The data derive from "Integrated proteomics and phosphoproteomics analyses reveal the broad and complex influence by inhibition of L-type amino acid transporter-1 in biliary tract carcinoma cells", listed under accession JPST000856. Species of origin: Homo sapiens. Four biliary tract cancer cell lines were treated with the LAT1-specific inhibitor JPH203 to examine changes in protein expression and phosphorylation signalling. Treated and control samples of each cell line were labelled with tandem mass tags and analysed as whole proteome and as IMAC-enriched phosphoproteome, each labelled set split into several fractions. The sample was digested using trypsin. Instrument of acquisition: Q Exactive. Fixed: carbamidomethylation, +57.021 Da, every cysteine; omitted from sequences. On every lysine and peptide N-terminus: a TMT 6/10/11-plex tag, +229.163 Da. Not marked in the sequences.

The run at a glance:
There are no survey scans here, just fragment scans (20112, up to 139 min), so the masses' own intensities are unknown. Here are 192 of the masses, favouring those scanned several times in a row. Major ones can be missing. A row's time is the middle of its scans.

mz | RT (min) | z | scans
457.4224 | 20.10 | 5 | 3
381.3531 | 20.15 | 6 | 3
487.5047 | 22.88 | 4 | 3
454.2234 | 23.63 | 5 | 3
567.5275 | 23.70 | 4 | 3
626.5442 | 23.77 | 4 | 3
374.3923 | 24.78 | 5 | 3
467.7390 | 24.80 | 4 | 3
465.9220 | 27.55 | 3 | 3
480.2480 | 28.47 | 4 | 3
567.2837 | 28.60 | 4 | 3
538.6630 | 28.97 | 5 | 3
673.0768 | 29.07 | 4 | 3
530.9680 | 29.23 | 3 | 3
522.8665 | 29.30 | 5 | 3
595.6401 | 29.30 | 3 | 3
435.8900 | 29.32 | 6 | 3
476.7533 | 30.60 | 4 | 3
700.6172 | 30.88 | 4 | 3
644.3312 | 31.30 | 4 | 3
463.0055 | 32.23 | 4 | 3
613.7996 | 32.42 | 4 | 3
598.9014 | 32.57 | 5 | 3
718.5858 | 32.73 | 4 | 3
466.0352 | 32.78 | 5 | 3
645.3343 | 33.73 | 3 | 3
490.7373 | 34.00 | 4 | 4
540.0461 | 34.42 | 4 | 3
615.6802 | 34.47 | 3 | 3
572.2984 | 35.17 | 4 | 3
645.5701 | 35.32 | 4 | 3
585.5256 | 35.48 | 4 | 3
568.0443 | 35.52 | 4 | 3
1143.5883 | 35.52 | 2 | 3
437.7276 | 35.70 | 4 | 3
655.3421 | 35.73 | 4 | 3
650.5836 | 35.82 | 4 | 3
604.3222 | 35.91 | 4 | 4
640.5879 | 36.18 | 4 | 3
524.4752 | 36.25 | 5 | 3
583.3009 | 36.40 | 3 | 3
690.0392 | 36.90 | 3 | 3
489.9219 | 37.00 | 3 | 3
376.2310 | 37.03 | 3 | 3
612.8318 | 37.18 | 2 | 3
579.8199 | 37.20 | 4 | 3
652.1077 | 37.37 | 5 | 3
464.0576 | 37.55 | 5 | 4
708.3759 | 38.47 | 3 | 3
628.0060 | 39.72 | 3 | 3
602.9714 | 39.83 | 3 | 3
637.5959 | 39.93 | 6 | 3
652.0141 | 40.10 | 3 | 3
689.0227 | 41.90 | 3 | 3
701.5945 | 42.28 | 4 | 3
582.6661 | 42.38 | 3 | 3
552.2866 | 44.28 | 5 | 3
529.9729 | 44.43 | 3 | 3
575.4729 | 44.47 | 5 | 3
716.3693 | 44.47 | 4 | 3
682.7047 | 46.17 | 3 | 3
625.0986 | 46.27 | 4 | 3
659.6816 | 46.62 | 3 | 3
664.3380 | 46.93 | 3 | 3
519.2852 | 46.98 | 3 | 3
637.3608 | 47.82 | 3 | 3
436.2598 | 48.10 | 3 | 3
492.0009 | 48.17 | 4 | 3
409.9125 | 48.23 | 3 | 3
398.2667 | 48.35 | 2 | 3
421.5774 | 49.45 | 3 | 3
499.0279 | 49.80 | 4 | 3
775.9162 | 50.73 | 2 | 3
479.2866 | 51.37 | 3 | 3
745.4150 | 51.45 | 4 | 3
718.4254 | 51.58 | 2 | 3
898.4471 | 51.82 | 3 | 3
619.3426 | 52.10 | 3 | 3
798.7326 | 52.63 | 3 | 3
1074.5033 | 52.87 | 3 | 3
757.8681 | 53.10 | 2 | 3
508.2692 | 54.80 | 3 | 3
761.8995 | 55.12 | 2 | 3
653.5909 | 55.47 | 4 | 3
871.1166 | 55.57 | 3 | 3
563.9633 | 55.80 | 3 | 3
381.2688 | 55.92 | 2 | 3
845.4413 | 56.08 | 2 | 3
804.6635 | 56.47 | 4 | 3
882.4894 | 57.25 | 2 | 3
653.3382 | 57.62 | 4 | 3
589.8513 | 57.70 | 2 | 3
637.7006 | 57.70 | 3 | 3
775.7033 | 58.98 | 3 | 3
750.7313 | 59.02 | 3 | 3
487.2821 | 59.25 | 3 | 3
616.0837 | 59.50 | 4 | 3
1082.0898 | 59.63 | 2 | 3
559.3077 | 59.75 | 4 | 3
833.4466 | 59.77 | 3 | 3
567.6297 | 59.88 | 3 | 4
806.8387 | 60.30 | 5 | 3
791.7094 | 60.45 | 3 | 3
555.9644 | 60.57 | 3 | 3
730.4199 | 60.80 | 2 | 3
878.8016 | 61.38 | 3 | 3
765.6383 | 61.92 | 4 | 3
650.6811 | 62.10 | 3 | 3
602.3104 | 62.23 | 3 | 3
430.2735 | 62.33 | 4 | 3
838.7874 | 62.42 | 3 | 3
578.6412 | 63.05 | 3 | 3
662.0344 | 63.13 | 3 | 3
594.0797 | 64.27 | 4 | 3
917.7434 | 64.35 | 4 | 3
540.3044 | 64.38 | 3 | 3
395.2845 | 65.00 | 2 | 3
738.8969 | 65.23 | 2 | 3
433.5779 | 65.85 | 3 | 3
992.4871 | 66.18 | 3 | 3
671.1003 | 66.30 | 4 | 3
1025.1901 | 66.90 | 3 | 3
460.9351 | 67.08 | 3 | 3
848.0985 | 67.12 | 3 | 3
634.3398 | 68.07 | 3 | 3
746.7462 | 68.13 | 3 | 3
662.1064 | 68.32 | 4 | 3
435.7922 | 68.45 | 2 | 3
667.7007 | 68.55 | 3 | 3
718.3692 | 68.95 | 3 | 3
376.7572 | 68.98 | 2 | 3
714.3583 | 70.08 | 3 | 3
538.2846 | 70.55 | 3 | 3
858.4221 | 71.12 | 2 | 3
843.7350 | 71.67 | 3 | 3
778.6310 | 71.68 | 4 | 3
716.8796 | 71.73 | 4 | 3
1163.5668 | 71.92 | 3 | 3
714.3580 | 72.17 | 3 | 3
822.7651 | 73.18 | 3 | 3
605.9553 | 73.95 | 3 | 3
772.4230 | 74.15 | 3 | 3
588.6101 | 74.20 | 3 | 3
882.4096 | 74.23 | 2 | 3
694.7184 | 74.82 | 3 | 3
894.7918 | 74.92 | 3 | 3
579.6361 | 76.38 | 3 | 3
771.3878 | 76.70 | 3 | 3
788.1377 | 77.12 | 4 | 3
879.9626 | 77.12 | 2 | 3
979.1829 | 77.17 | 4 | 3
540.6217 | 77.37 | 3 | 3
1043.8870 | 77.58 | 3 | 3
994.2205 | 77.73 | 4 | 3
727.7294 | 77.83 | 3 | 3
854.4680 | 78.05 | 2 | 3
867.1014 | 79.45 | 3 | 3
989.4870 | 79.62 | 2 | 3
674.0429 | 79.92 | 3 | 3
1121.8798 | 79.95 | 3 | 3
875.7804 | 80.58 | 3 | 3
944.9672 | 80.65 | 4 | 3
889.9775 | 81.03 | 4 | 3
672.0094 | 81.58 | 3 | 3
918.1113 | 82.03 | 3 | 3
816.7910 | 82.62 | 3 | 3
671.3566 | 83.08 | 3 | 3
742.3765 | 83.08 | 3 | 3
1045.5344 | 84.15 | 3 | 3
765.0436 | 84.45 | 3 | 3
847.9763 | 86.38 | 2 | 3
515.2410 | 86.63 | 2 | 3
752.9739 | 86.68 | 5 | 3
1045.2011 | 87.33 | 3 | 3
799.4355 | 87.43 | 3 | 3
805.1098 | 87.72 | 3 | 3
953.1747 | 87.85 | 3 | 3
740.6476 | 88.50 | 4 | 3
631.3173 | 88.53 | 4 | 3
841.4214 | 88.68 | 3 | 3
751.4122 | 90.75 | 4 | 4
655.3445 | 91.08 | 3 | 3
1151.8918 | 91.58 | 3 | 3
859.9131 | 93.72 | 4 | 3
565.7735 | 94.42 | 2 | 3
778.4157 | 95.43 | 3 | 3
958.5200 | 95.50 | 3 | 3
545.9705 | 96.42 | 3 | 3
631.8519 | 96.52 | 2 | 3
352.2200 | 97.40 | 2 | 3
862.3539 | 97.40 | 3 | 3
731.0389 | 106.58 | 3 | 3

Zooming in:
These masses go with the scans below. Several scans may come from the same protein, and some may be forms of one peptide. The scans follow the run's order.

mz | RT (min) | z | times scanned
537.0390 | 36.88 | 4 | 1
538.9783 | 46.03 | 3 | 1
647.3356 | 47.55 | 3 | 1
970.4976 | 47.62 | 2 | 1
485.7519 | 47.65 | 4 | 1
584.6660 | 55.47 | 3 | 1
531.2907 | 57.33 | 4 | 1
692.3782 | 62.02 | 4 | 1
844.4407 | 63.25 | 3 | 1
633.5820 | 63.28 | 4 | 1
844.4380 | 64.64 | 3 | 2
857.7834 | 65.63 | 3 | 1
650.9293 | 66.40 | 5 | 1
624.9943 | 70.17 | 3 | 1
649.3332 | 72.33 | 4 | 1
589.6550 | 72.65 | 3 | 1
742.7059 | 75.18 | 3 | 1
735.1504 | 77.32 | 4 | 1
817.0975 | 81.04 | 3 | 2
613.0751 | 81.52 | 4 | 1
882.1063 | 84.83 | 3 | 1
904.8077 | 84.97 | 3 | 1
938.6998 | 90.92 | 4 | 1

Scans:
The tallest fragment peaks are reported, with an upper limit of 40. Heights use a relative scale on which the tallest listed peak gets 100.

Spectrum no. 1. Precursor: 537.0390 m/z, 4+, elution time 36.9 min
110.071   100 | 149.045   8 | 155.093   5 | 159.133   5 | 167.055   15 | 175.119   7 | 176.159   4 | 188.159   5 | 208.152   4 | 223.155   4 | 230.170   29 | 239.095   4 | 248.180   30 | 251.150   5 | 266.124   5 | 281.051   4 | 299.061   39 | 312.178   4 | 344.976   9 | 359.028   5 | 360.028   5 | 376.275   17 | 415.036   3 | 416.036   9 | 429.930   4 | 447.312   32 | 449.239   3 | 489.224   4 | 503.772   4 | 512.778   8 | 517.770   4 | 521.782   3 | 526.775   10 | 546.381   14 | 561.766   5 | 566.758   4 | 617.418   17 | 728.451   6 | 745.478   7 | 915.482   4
Leading candidate: RGSNTTS(+79.97)HLHQAVAK
ID confidence: 0.35
Next best: RGSNTT(+79.97)SHLHQAVAK (0.25); RGSNT(+79.97)TSHLHQAVAK (0.20); RGS(+79.97)NTTSHLHQAVAK (0.15)
The doubt is over which residue is modified.
Labelled peaks, taking the likeliest candidate:
110.071 immonium H
223.155 internal-HL-CO
230.170 intact tag
251.150 internal-HL
266.124 internal-HQ
376.275 y1
447.312 y2
526.775 b8-H3PO4^2+
546.381 y3
566.758 b8-H2O^2+
617.418 y4
728.451 y5-NH3
745.478 y5
915.482 b7-H3PO4

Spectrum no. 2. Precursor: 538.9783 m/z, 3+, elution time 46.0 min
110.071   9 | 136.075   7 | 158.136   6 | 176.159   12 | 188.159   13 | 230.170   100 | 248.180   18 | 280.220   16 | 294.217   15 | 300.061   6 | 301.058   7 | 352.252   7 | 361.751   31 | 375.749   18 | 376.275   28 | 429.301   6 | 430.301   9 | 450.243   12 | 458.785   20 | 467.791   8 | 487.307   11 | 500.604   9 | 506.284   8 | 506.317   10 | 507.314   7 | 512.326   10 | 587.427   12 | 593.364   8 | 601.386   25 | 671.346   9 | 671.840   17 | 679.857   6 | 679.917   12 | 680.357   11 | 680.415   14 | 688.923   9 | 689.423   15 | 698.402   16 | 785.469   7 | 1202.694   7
Leading candidate: KYPS(+79.97)PQK
ID confidence: 0.98
Labelled peaks:
136.075 immonium Y
230.170 intact tag
294.217 b1^2+
375.749 b2^2+
376.275 y1
458.785 b4-H3PO4^2+
487.307 y2-NH3
506.317 prec-H3PO4^3+
507.314 b5-H3PO4^2+
587.427 b1
601.386 y3

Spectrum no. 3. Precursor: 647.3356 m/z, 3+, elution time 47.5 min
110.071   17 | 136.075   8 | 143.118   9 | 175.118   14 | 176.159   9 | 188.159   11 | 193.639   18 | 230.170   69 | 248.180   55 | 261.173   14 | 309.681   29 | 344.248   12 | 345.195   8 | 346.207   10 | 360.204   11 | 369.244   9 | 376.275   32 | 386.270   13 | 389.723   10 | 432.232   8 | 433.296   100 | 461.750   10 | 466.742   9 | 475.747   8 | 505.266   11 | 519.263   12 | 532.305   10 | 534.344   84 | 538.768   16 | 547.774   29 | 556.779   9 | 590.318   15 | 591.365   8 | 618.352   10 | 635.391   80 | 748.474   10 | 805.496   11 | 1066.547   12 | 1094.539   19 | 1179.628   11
Leading candidate: RYS(+79.97)TSGSSGLTTGK
ID confidence: 0.95
Labelled peaks:
136.075 immonium Y
193.639 b1^2+
230.170 intact tag
309.681 b3-H3PO4^2+
360.204 b4-H3PO4^2+
376.275 y1
386.270 b1
432.232 b6-H3PO4^2+
433.296 y2
475.747 b7-H3PO4^2+
519.263 b8-H3PO4^2+
532.305 b2-NH3
534.344 y3
547.774 b9-H3PO4^2+
618.352 b3-H3PO4
635.391 y4
748.474 y5
805.496 y6
1094.539 b9-H3PO4

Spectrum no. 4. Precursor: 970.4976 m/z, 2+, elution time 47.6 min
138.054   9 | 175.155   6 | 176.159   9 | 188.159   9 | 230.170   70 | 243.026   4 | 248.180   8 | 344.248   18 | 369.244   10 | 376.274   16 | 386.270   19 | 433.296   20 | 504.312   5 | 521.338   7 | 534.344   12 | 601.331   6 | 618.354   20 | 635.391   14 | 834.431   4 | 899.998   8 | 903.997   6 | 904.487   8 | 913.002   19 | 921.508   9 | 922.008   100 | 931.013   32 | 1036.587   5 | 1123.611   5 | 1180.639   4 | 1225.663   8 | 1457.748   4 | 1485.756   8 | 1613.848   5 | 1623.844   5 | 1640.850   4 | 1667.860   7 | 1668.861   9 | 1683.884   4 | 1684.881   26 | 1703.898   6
Same neutral mass as scan 3, in a different charge state and at about the same time. The peaks in common include scan 3's b1, y1, y2, y3 and y4.
Leading candidate: RYS(+79.97)TSGSSGLTTGK
ID confidence: 0.75
Next best: RYST(+79.97)SGSSGLTTGK (0.20)
The doubt is over which residue is modified.
Labelled peaks, taking the likeliest candidate:
230.170 intact tag
376.274 y1
386.270 b1
433.296 y2
521.338 a2
534.344 y3
618.354 b3-H3PO4
635.391 y4
921.508 prec-H3PO4^2+
1036.587 y9
1123.611 y10

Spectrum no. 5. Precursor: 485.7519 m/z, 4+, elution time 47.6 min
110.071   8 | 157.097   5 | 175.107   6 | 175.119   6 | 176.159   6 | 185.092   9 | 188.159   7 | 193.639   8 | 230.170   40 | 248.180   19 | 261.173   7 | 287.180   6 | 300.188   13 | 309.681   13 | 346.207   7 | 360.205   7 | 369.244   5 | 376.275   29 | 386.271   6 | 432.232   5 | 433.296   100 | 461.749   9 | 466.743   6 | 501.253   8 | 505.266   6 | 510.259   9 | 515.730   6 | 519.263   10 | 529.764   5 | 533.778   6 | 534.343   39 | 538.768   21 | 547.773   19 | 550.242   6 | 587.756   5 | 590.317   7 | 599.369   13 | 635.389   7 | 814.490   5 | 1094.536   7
Same neutral mass as scan 3, in a different charge state and at about the same time. Shared peaks include that scan's b1, b1^2+, y1, y2, y3 and y4.
Leading candidate: RYS(+79.97)TSGSSGLTTGK
ID confidence: 0.95
Labelled peaks:
193.639 b1^2+
230.170 intact tag
309.681 b3-H3PO4^2+
360.205 b4-H3PO4^2+
376.275 y1
386.271 b1
432.232 b6-H3PO4^2+
433.296 y2
515.730 b7-H2O^2+
519.263 b8-H3PO4^2+
534.343 y3
547.773 b9-H3PO4^2+
587.756 b9-H2O^2+
635.389 y4
1094.536 b9-H3PO4

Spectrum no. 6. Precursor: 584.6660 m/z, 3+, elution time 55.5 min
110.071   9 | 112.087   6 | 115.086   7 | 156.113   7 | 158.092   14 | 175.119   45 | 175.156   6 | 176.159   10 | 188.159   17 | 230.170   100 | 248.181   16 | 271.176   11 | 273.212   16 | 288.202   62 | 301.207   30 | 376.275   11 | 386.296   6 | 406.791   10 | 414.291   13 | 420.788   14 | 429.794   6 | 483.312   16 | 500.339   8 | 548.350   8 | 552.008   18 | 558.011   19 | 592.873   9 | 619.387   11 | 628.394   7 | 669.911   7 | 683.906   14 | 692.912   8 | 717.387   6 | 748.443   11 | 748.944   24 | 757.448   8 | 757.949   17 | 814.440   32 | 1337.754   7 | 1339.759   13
Leading candidate: ALS(+79.97)KPGTAAELR
ID confidence: 0.99
Labelled peaks:
112.087 immonium R-NH3
158.092 y1-NH3
175.119 y1
230.170 intact tag
271.176 y2-NH3
273.212 a1
288.202 y2
301.207 b1
386.296 a2
414.291 b2
420.788 b4-H3PO4^2+
483.312 b3-H3PO4
548.350 b7-H3PO4^2+
552.008 prec-H3PO4^3+
619.387 b9-H3PO4^2+
683.906 b10-H3PO4^2+
717.387 y7
814.440 y8

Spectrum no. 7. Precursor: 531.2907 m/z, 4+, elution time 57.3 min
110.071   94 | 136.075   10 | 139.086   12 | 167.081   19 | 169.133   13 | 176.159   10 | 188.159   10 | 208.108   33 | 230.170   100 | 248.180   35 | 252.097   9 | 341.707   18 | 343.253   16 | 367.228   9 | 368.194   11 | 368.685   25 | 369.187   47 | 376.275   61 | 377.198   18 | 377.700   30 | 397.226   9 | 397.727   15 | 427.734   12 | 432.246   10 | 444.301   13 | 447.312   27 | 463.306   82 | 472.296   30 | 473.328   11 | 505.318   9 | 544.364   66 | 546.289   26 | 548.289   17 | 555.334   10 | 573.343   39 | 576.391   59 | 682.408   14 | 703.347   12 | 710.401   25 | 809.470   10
Leading candidate: LETHVPS(+79.97)PGLTHPAK
ID confidence: 0.75
Next best: LETHVPSPGLT(+79.97)HPAK (0.20)
The doubt is over which residue is modified.
Labelled peaks, taking the likeliest candidate:
110.071 immonium H
230.170 intact tag
343.253 b1
376.275 y1
444.301 a2
447.312 y2
472.296 b2
544.364 y3
555.334 b3-H2O
573.343 b3
682.408 a4
710.401 b4
809.470 b5

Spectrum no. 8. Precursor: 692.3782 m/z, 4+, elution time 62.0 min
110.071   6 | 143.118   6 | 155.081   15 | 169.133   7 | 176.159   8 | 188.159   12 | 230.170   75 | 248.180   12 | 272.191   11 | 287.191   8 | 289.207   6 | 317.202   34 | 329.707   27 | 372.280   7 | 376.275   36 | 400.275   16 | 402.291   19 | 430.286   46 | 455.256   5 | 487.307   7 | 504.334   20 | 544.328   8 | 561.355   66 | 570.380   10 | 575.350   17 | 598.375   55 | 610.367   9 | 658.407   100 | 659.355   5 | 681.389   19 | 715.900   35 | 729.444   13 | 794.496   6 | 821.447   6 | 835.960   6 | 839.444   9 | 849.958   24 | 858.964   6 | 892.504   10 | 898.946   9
Leading candidate: SLPAPVAQRPDS(+79.97)PGGGLQAPGQK
ID confidence: 0.90
Labelled peaks:
155.081 internal-PG
230.170 intact tag
289.207 a1
317.202 b1
329.707 y4^2+
376.275 y1
402.291 a2
430.286 b2
487.307 y2-NH3
504.334 y2
544.328 y3-NH3
561.355 y3
570.380 a4
575.350 b9^2+
598.375 b4
658.407 y4
681.389 b11^2+
715.900 b12-H3PO4^2+
729.444 y5
794.496 b6
821.447 b15-H3PO4^2+
849.958 b16-H3PO4^2+
898.946 b16^2+

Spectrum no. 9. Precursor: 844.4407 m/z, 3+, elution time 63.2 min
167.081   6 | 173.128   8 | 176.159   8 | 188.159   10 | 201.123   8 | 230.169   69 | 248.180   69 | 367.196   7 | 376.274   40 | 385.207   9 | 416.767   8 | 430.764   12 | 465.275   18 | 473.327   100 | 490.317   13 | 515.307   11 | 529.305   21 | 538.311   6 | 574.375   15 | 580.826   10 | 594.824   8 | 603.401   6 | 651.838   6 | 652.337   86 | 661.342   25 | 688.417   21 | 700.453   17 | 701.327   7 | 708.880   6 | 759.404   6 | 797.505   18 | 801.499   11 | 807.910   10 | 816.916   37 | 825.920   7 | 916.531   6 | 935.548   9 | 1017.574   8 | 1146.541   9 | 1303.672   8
Leading candidate: GKSES(+79.97)QMDITDINTPK
ID confidence: 0.95
Labelled peaks:
230.169 intact tag
376.274 y1
430.764 b4^2+
465.275 b5-H3PO4^2+
473.327 y2
529.305 b6-H3PO4^2+
574.375 y3
594.824 b7-H3PO4^2+
652.337 b8-H3PO4^2+
688.417 y4
701.327 b8^2+
708.880 b9-H3PO4^2+
759.404 b10-H3PO4^2+
801.499 y5
816.916 b11-H3PO4^2+
916.531 y6
1017.574 y7
1303.672 b8-H3PO4

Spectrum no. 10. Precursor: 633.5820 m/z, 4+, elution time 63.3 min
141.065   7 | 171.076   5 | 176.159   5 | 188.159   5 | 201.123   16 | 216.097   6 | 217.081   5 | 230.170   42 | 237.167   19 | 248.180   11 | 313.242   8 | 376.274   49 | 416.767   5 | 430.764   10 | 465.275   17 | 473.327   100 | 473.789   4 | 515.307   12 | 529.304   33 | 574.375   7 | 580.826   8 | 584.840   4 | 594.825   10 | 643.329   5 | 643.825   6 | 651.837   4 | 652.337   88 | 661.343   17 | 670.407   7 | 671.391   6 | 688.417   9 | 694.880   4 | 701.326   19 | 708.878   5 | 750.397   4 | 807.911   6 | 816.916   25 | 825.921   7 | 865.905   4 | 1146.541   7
The same neutral mass as scan 9, at another charge and at about the same time. The peaks in common include that scan's b4^2+, b8^2+, y1, y2, y3 and y4.
Leading candidate: GKSES(+79.97)QMDITDINTPK
ID confidence: 0.90
Next best: GKS(+79.97)ESQMDITDINTPK (0.05)
The doubt is over which residue is modified.
Labelled peaks, taking the likeliest candidate:
216.097 internal-NT
217.081 internal-SE
230.170 intact tag
237.167 y2^2+
376.274 y1
430.764 b4^2+
465.275 b5-H3PO4^2+
473.327 y2
529.304 b6-H3PO4^2+
574.375 y3
594.825 b7-H3PO4^2+
652.337 b8-H3PO4^2+
670.407 y4-H2O
671.391 y4-NH3
688.417 y4
701.326 b8^2+
708.878 b9-H3PO4^2+
816.916 b11-H3PO4^2+
865.905 b11^2+

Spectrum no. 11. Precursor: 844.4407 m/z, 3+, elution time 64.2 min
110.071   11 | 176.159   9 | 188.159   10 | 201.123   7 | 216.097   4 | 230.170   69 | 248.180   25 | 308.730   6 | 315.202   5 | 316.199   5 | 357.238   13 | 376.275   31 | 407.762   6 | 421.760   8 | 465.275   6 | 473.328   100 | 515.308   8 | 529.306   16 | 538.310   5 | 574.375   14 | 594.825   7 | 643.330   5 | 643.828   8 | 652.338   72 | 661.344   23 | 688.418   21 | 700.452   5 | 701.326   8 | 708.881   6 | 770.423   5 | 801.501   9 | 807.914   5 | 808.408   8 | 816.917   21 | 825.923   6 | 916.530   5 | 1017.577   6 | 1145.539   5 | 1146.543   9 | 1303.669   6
Same precursor as scan 9. A modification may sit on another residue here, which would move the fragments between the two sites. Recurring here: scan 9's b8^2+, y1, y2, y3, y4, y5, y6 and y7.
Leading candidate: GKS(+79.97)ESQMDITDINTPK
ID confidence: 0.98
Labelled peaks:
216.097 internal-SQ
230.170 intact tag
357.238 b3-H3PO4^2+
376.275 y1
421.760 b4-H3PO4^2+
465.275 b5-H3PO4^2+
473.328 y2
529.306 b6-H3PO4^2+
574.375 y3
594.825 b7-H3PO4^2+
652.338 b8-H3PO4^2+
688.418 y4
701.326 b8^2+
708.881 b9-H3PO4^2+
801.501 y5
816.917 b11-H3PO4^2+
916.530 y6
1017.577 y7
1303.669 b8-H3PO4

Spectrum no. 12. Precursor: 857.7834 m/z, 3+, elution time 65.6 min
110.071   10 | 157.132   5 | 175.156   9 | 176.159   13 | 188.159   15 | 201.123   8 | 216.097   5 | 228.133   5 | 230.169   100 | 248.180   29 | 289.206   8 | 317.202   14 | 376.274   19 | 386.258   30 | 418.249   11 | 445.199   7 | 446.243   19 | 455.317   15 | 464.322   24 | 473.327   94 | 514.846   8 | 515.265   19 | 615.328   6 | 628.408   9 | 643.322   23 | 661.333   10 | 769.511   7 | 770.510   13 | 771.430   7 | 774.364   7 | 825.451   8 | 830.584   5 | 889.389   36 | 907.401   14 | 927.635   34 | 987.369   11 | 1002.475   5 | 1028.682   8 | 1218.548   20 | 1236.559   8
Leading candidate: SES(+79.97)QMDITDINTPKPK
ID confidence: 0.99
Labelled peaks:
216.097 internal-NT
228.133 internal-IN
230.169 intact tag
289.206 a1
317.202 b1
376.274 y1
418.249 a2
446.243 b2
455.317 y2-H2O
464.322 y4^2+
473.327 y2
514.846 y5^2+
515.265 b3-H3PO4
628.408 y7^2+
643.322 b4-H3PO4
774.364 b5-H3PO4
830.584 y3
889.389 b6-H3PO4
927.635 y4
987.369 b6
1002.475 b7-H3PO4
1028.682 y5
1218.548 b9-H3PO4

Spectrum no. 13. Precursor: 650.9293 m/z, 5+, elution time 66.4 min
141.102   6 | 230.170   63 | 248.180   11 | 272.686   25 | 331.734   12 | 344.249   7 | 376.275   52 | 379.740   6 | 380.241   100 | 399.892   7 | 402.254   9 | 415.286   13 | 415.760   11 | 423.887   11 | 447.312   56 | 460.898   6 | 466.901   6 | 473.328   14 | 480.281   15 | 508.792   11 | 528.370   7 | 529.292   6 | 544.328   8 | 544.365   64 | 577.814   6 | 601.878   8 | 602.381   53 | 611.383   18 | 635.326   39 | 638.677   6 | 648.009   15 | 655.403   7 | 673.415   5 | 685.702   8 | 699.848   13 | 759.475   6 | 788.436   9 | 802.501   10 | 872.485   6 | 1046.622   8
Leading candidate: unknown

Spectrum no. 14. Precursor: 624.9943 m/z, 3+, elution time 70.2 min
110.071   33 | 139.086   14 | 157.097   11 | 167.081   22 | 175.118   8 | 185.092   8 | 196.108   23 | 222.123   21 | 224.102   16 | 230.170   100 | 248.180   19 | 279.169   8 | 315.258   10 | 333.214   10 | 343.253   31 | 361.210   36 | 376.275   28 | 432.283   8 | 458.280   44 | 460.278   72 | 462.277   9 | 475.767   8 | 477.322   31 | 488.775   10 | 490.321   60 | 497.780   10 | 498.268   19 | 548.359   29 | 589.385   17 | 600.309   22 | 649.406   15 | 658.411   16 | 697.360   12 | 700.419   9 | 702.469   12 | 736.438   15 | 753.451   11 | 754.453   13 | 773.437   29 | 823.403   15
Leading candidate: MVPPVVVGS(+79.97)PPGSPSR with an M+1 precursor
ID confidence: 0.90
Labelled peaks:
175.118 y1
230.170 intact tag
333.214 a1
361.210 b1
432.283 a2
460.278 b2
600.309 y6
697.360 y7
753.451 b5
754.453 b5 iso1
823.403 y9-H3PO4

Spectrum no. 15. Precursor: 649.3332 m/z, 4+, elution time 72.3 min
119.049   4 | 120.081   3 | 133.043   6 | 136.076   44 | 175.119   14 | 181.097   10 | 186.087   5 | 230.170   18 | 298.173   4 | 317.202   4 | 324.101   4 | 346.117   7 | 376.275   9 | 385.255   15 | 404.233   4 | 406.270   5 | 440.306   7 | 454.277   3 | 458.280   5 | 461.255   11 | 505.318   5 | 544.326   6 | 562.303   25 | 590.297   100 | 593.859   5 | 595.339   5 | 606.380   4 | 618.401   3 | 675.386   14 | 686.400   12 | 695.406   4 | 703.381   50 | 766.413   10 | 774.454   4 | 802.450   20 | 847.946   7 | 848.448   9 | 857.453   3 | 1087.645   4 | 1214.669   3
Leading candidate: SSGEIVYCGQVFEKS(+79.97)PLR
ID confidence: 0.99
Labelled peaks:
120.081 immonium F
133.043 immonium C(cam)
136.076 immonium Y
175.119 y1
186.087 internal-GQ
230.170 intact tag
317.202 b1
324.101 internal-YC
346.117 internal-CGQ
385.255 y3
404.233 b2
406.270 y5-H3PO4^2+
454.277 y4-H3PO4
461.255 b3
544.326 y7-H3PO4^2+
562.303 a4
590.297 b4
593.859 y8-H3PO4^2+
675.386 a5
686.400 y10-H3PO4^2+
703.381 b5
766.413 y11-H3PO4^2+
774.454 a6
802.450 b6
847.946 y12-H3PO4^2+
848.448 y12-H3PO4^2+ iso1
1087.645 y7-H3PO4

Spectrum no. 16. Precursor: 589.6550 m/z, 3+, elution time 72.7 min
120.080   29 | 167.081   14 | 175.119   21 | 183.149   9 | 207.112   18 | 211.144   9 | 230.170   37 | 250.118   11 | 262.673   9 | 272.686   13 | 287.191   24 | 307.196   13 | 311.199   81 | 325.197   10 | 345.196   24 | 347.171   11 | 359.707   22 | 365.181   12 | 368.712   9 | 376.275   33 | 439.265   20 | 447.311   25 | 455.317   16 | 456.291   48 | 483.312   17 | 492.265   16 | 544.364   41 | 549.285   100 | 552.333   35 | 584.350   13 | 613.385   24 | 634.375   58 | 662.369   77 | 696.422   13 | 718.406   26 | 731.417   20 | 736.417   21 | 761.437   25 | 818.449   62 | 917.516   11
Leading candidate: DFGIVPPTS(+79.97)PAK
ID confidence: 0.98
Labelled peaks:
120.080 immonium F
230.170 intact tag
272.686 y3^2+
307.196 y4-H3PO4^2+
345.196 b1
376.275 y1
447.311 y2
492.265 b2
544.364 y3
549.285 b3
613.385 y4-H3PO4
634.375 a4
662.369 b4
761.437 b5

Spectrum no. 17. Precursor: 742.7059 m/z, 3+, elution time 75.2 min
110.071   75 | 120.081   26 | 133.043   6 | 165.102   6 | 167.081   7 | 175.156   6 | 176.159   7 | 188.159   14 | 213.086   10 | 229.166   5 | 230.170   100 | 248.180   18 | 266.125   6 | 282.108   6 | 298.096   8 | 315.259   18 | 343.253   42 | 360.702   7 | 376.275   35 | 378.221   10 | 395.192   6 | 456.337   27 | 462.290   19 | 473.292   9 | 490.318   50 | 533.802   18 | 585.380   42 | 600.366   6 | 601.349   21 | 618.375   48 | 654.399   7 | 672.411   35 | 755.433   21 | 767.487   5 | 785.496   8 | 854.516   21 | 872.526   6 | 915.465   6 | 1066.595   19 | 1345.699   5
Leading candidate: LIESLS(+79.97)PDFCHQNK
ID confidence: 0.99
Labelled peaks:
110.071 immonium H
120.081 immonium F
133.043 immonium C(cam)
213.086 internal-PD
230.170 intact tag
266.125 internal-HQ
298.096 internal-CH
315.259 a1
343.253 b1
376.275 y1
378.221 y4^2+
456.337 b2
473.292 y2-NH3
490.318 y2
585.380 b3
600.366 y3-H2O
601.349 y3-NH3
618.375 y3
654.399 b4-H2O
672.411 b4
755.433 y4
767.487 b5-H2O
785.496 b5
854.516 b6-H3PO4
915.465 y5
1066.595 b8-H3PO4

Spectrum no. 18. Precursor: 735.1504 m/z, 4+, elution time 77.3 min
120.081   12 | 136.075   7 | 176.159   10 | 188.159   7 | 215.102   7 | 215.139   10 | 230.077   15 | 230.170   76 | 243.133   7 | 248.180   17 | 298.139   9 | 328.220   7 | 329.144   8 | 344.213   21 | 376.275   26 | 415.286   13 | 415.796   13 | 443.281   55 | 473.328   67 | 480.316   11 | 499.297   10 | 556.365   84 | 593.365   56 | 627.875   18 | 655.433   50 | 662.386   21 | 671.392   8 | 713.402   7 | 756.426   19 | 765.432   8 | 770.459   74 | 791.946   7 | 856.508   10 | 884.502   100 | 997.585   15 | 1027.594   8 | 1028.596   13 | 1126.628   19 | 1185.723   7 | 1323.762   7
Leading candidate: NVLVDNIELASTSS(+79.97)PEEKPK
ID confidence: 0.98
Labelled peaks:
215.102 internal-VD
215.139 internal-IE-CO
230.077 internal-DN
230.170 intact tag
243.133 internal-IE
329.144 internal-VDN
344.213 b1
376.275 y1
415.286 a2
415.796 y3^2+
443.281 b2
473.328 y2
480.316 y4^2+
556.365 b3
593.365 y6^2+
627.875 y7-H3PO4^2+
655.433 b4
671.392 y8-H3PO4^2+
713.402 internal-PEEK
765.432 y10-H3PO4^2+
770.459 b5
856.508 a6
884.502 b6
997.585 b7
1126.628 b8
1185.723 y6

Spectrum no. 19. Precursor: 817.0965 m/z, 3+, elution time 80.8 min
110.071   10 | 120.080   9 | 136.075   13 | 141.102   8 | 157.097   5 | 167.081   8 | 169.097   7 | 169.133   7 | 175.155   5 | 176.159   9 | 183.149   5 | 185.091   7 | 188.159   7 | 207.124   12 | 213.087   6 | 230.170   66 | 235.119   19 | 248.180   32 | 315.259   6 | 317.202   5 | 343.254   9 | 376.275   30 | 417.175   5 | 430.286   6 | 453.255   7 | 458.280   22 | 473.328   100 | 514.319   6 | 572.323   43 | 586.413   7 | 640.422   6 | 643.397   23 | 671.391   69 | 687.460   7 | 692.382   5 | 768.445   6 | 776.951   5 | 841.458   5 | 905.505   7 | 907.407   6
Leading candidate: LDNVPHT(+79.97)PSSYIETLPK
ID confidence: 0.70
Next best: LDNVPHTPSSY(+79.97)IETLPK (0.20)
The doubt is over which residue is modified.
Labelled peaks, taking the likeliest candidate:
110.071 immonium H
136.075 immonium Y
157.097 internal-PS-CO
167.081 internal-PS-H2O
185.091 internal-PS
207.124 internal-PH-CO
230.170 intact tag
235.119 internal-PH
315.259 a1
343.254 b1
376.275 y1
430.286 a2
453.255 b6^2+
458.280 b2
473.328 y2
572.323 b3
586.413 y3
643.397 a4
671.391 b4
687.460 y4
768.445 b5
905.505 b6

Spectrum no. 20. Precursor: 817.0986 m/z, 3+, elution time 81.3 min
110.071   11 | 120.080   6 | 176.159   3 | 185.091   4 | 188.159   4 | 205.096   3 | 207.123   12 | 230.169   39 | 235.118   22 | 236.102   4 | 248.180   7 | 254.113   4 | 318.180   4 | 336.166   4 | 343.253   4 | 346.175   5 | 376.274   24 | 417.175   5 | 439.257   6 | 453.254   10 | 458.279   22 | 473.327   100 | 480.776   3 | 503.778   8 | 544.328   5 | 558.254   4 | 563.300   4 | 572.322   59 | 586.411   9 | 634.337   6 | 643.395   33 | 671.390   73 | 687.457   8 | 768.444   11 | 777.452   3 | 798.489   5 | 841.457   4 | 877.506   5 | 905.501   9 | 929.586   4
Leading candidate: LDNVPHTPSSY(+79.97)IETLPK
ID confidence: 0.45
Next best: LDNVPHTPSS(+79.97)YIETLPK (0.20); LDNVPHTPS(+79.97)SYIETLPK (0.15); LDNVPHT(+79.97)PSSYIETLPK (0.15)
The doubt is over which residue is modified.
Labelled peaks, taking the likeliest candidate:
110.071 immonium H
185.091 internal-PS
207.123 internal-PH-CO
230.169 intact tag
235.118 internal-PH
336.166 internal-PHT
343.253 b1
376.274 y1
453.254 b6^2+
458.279 b2
473.327 y2
503.778 b7^2+
544.328 a3
572.322 b3
586.411 y3
643.395 a4
671.390 b4
687.457 y4
768.444 b5
798.489 y5-H2O
877.506 a6
905.501 b6
929.586 y6

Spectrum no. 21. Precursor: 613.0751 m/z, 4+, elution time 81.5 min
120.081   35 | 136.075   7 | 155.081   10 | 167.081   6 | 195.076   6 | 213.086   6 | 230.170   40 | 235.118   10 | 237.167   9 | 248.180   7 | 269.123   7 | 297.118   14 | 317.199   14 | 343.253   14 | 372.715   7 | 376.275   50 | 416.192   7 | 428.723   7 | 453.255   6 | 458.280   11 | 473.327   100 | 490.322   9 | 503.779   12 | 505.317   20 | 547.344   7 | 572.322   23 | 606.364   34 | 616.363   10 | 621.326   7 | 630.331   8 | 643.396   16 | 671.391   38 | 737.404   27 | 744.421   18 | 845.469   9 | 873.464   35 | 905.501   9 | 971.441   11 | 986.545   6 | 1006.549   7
Leading candidate: LDNVPHTPS(+79.97)SYIETLPK
ID confidence: 0.50
Next best: LDNVPHTPSSY(+79.97)IETLPK (0.20); LDNVPHTPSSYIET(+79.97)LPK (0.20); LDNVPHTPSS(+79.97)YIETLPK (0.10)
The doubt is over which residue is modified.
Labelled peaks, taking the likeliest candidate:
136.075 immonium Y
230.170 intact tag
235.118 internal-PH
237.167 y2^2+
343.253 b1
376.275 y1
453.255 b6^2+
458.280 b2
473.327 y2
503.779 b7^2+
572.322 b3
630.331 b10-H3PO4^2+
643.396 a4
671.391 b4
905.501 b6
1006.549 b7

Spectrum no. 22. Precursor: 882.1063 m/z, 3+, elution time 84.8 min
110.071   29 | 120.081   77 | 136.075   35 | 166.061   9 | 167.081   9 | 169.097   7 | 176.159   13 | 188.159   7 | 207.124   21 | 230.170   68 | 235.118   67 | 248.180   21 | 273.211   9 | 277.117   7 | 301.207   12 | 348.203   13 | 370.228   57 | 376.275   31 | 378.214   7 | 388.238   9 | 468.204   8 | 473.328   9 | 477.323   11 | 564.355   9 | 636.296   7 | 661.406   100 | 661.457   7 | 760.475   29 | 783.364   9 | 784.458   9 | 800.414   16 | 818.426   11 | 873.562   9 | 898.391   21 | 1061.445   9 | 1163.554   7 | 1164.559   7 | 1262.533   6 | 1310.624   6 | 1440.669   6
Leading candidate: AS(+79.97)PAFDYAEFEPHIVPSTK
ID confidence: 0.99
Labelled peaks:
110.071 immonium H
120.081 immonium F
136.075 immonium Y
169.097 internal-PA
207.124 internal-PH-CO
230.170 intact tag
235.118 internal-PH
273.211 a1
277.117 internal-EF
301.207 b1
348.203 internal-PHI
370.228 b2-H3PO4
376.275 y1
468.204 b2
477.323 y2
564.355 y3
636.296 b4
661.406 y4
760.475 y5
783.364 b5
800.414 b6-H3PO4
873.562 y6
898.391 b6
1061.445 b7
1163.554 b9-H3PO4
1164.559 b9-H3PO4 iso1
1310.624 b10-H3PO4

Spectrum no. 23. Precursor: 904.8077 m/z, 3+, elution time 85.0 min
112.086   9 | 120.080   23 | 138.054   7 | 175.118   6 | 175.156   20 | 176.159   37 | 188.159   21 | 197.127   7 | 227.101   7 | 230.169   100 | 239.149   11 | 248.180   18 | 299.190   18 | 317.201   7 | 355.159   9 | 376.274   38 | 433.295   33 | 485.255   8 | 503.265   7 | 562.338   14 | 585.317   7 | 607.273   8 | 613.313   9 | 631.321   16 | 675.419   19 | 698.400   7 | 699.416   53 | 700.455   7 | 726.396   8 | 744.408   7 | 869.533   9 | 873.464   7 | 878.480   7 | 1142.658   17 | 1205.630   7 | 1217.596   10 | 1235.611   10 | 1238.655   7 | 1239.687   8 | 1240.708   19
Leading candidate: SGEQIFT(+79.97)QDVRPEQLLEGK
ID confidence: 0.98
Labelled peaks:
112.086 immonium R-NH3
120.080 immonium F
227.101 internal-PE
230.169 intact tag
317.201 b1
355.159 internal-PEQ
376.274 y1
433.295 y2
485.255 b3-H2O
503.265 b3
562.338 y3
613.313 b4-H2O
631.321 b4
675.419 y4
699.416 y10^2+
726.396 b5-H2O
744.408 b5
873.464 b6-H2O
1142.658 y8
1217.596 b9-H3PO4

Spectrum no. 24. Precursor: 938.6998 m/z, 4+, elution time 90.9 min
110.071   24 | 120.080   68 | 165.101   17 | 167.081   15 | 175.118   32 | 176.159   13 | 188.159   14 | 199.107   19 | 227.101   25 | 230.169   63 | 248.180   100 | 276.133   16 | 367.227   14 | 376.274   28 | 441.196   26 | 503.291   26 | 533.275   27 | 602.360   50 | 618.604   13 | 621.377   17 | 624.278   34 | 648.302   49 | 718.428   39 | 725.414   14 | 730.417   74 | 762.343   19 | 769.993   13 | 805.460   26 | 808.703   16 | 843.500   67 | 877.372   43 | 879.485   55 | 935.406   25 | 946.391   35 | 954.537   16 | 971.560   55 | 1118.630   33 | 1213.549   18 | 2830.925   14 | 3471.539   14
Leading candidate: unassigned

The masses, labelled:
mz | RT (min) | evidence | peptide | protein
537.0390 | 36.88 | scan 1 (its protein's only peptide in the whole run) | RGSNTTS(+79.97)HLHQAVAK (site uncertain) | UQCRC2 (rests on one peptide)
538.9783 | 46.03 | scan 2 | KYPS(+79.97)PQK | RBM27
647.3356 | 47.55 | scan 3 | RYS(+79.97)TSGSSGLTTGK | IMMT
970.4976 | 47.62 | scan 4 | RYS(+79.97)TSGSSGLTTGK (site uncertain) | IMMT
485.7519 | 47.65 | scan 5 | RYS(+79.97)TSGSSGLTTGK | IMMT
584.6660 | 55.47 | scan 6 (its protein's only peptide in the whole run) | ALS(+79.97)KPGTAAELR | DOCK9 (rests on one peptide)
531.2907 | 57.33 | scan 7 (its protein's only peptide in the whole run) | LETHVPS(+79.97)PGLTHPAK (site uncertain) | CRYBG2 (rests on one peptide)
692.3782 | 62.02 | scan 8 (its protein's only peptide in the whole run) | SLPAPVAQRPDS(+79.97)PGGGLQAPGQK | HABP4 (rests on one peptide)
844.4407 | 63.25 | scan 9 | GKSES(+79.97)QMDITDINTPK | MME
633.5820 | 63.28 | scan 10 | GKSES(+79.97)QMDITDINTPK (site uncertain) | MME
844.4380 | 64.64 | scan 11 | GKS(+79.97)ESQMDITDINTPK | MME
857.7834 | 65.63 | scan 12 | SES(+79.97)QMDITDINTPKPK | MME
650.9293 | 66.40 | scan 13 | unknown | -
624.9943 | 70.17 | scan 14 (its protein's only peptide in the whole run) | MVPPVVVGS(+79.97)PPGSPSR with an M+1 precursor | CRYBG2 (rests on one peptide)
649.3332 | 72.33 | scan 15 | SSGEIVYCGQVFEKS(+79.97)PLR | RPL18A
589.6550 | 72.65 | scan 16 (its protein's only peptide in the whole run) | DFGIVPPTS(+79.97)PAK | ATG2B (rests on one peptide)
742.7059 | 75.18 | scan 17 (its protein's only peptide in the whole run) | LIESLS(+79.97)PDFCHQNK | WDCP (rests on one peptide)
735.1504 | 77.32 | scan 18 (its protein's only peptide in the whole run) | NVLVDNIELASTSS(+79.97)PEEKPK | NIPAL4 (rests on one peptide)
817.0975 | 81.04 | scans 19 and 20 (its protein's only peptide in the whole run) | LDNVPHT(+79.97)PSSYIETLPK (site uncertain) | NAP1L4 (rests on one peptide)
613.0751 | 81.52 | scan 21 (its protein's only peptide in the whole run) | LDNVPHTPS(+79.97)SYIETLPK (site uncertain) | NAP1L4 (rests on one peptide)
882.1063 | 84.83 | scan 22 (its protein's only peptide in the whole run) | AS(+79.97)PAFDYAEFEPHIVPSTK | SURF2 (rests on one peptide)
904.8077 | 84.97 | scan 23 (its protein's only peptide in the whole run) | SGEQIFT(+79.97)QDVRPEQLLEGK | CASKIN2 (rests on one peptide)
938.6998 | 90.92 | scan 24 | unknown | -

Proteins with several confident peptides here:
- Scans 7 and 14: 2 peptides of Beta/gamma crystallin domain-containing protein 2 (CRYBG2, Q8N1P7). These scans cover residues 216-231 and 357-371 of its 1661 residues.
- Scans 9, 10, 11 and 12: 2 peptides of Neprilysin (MME, P08473). These scans cover residues 2-19 of its 750 residues.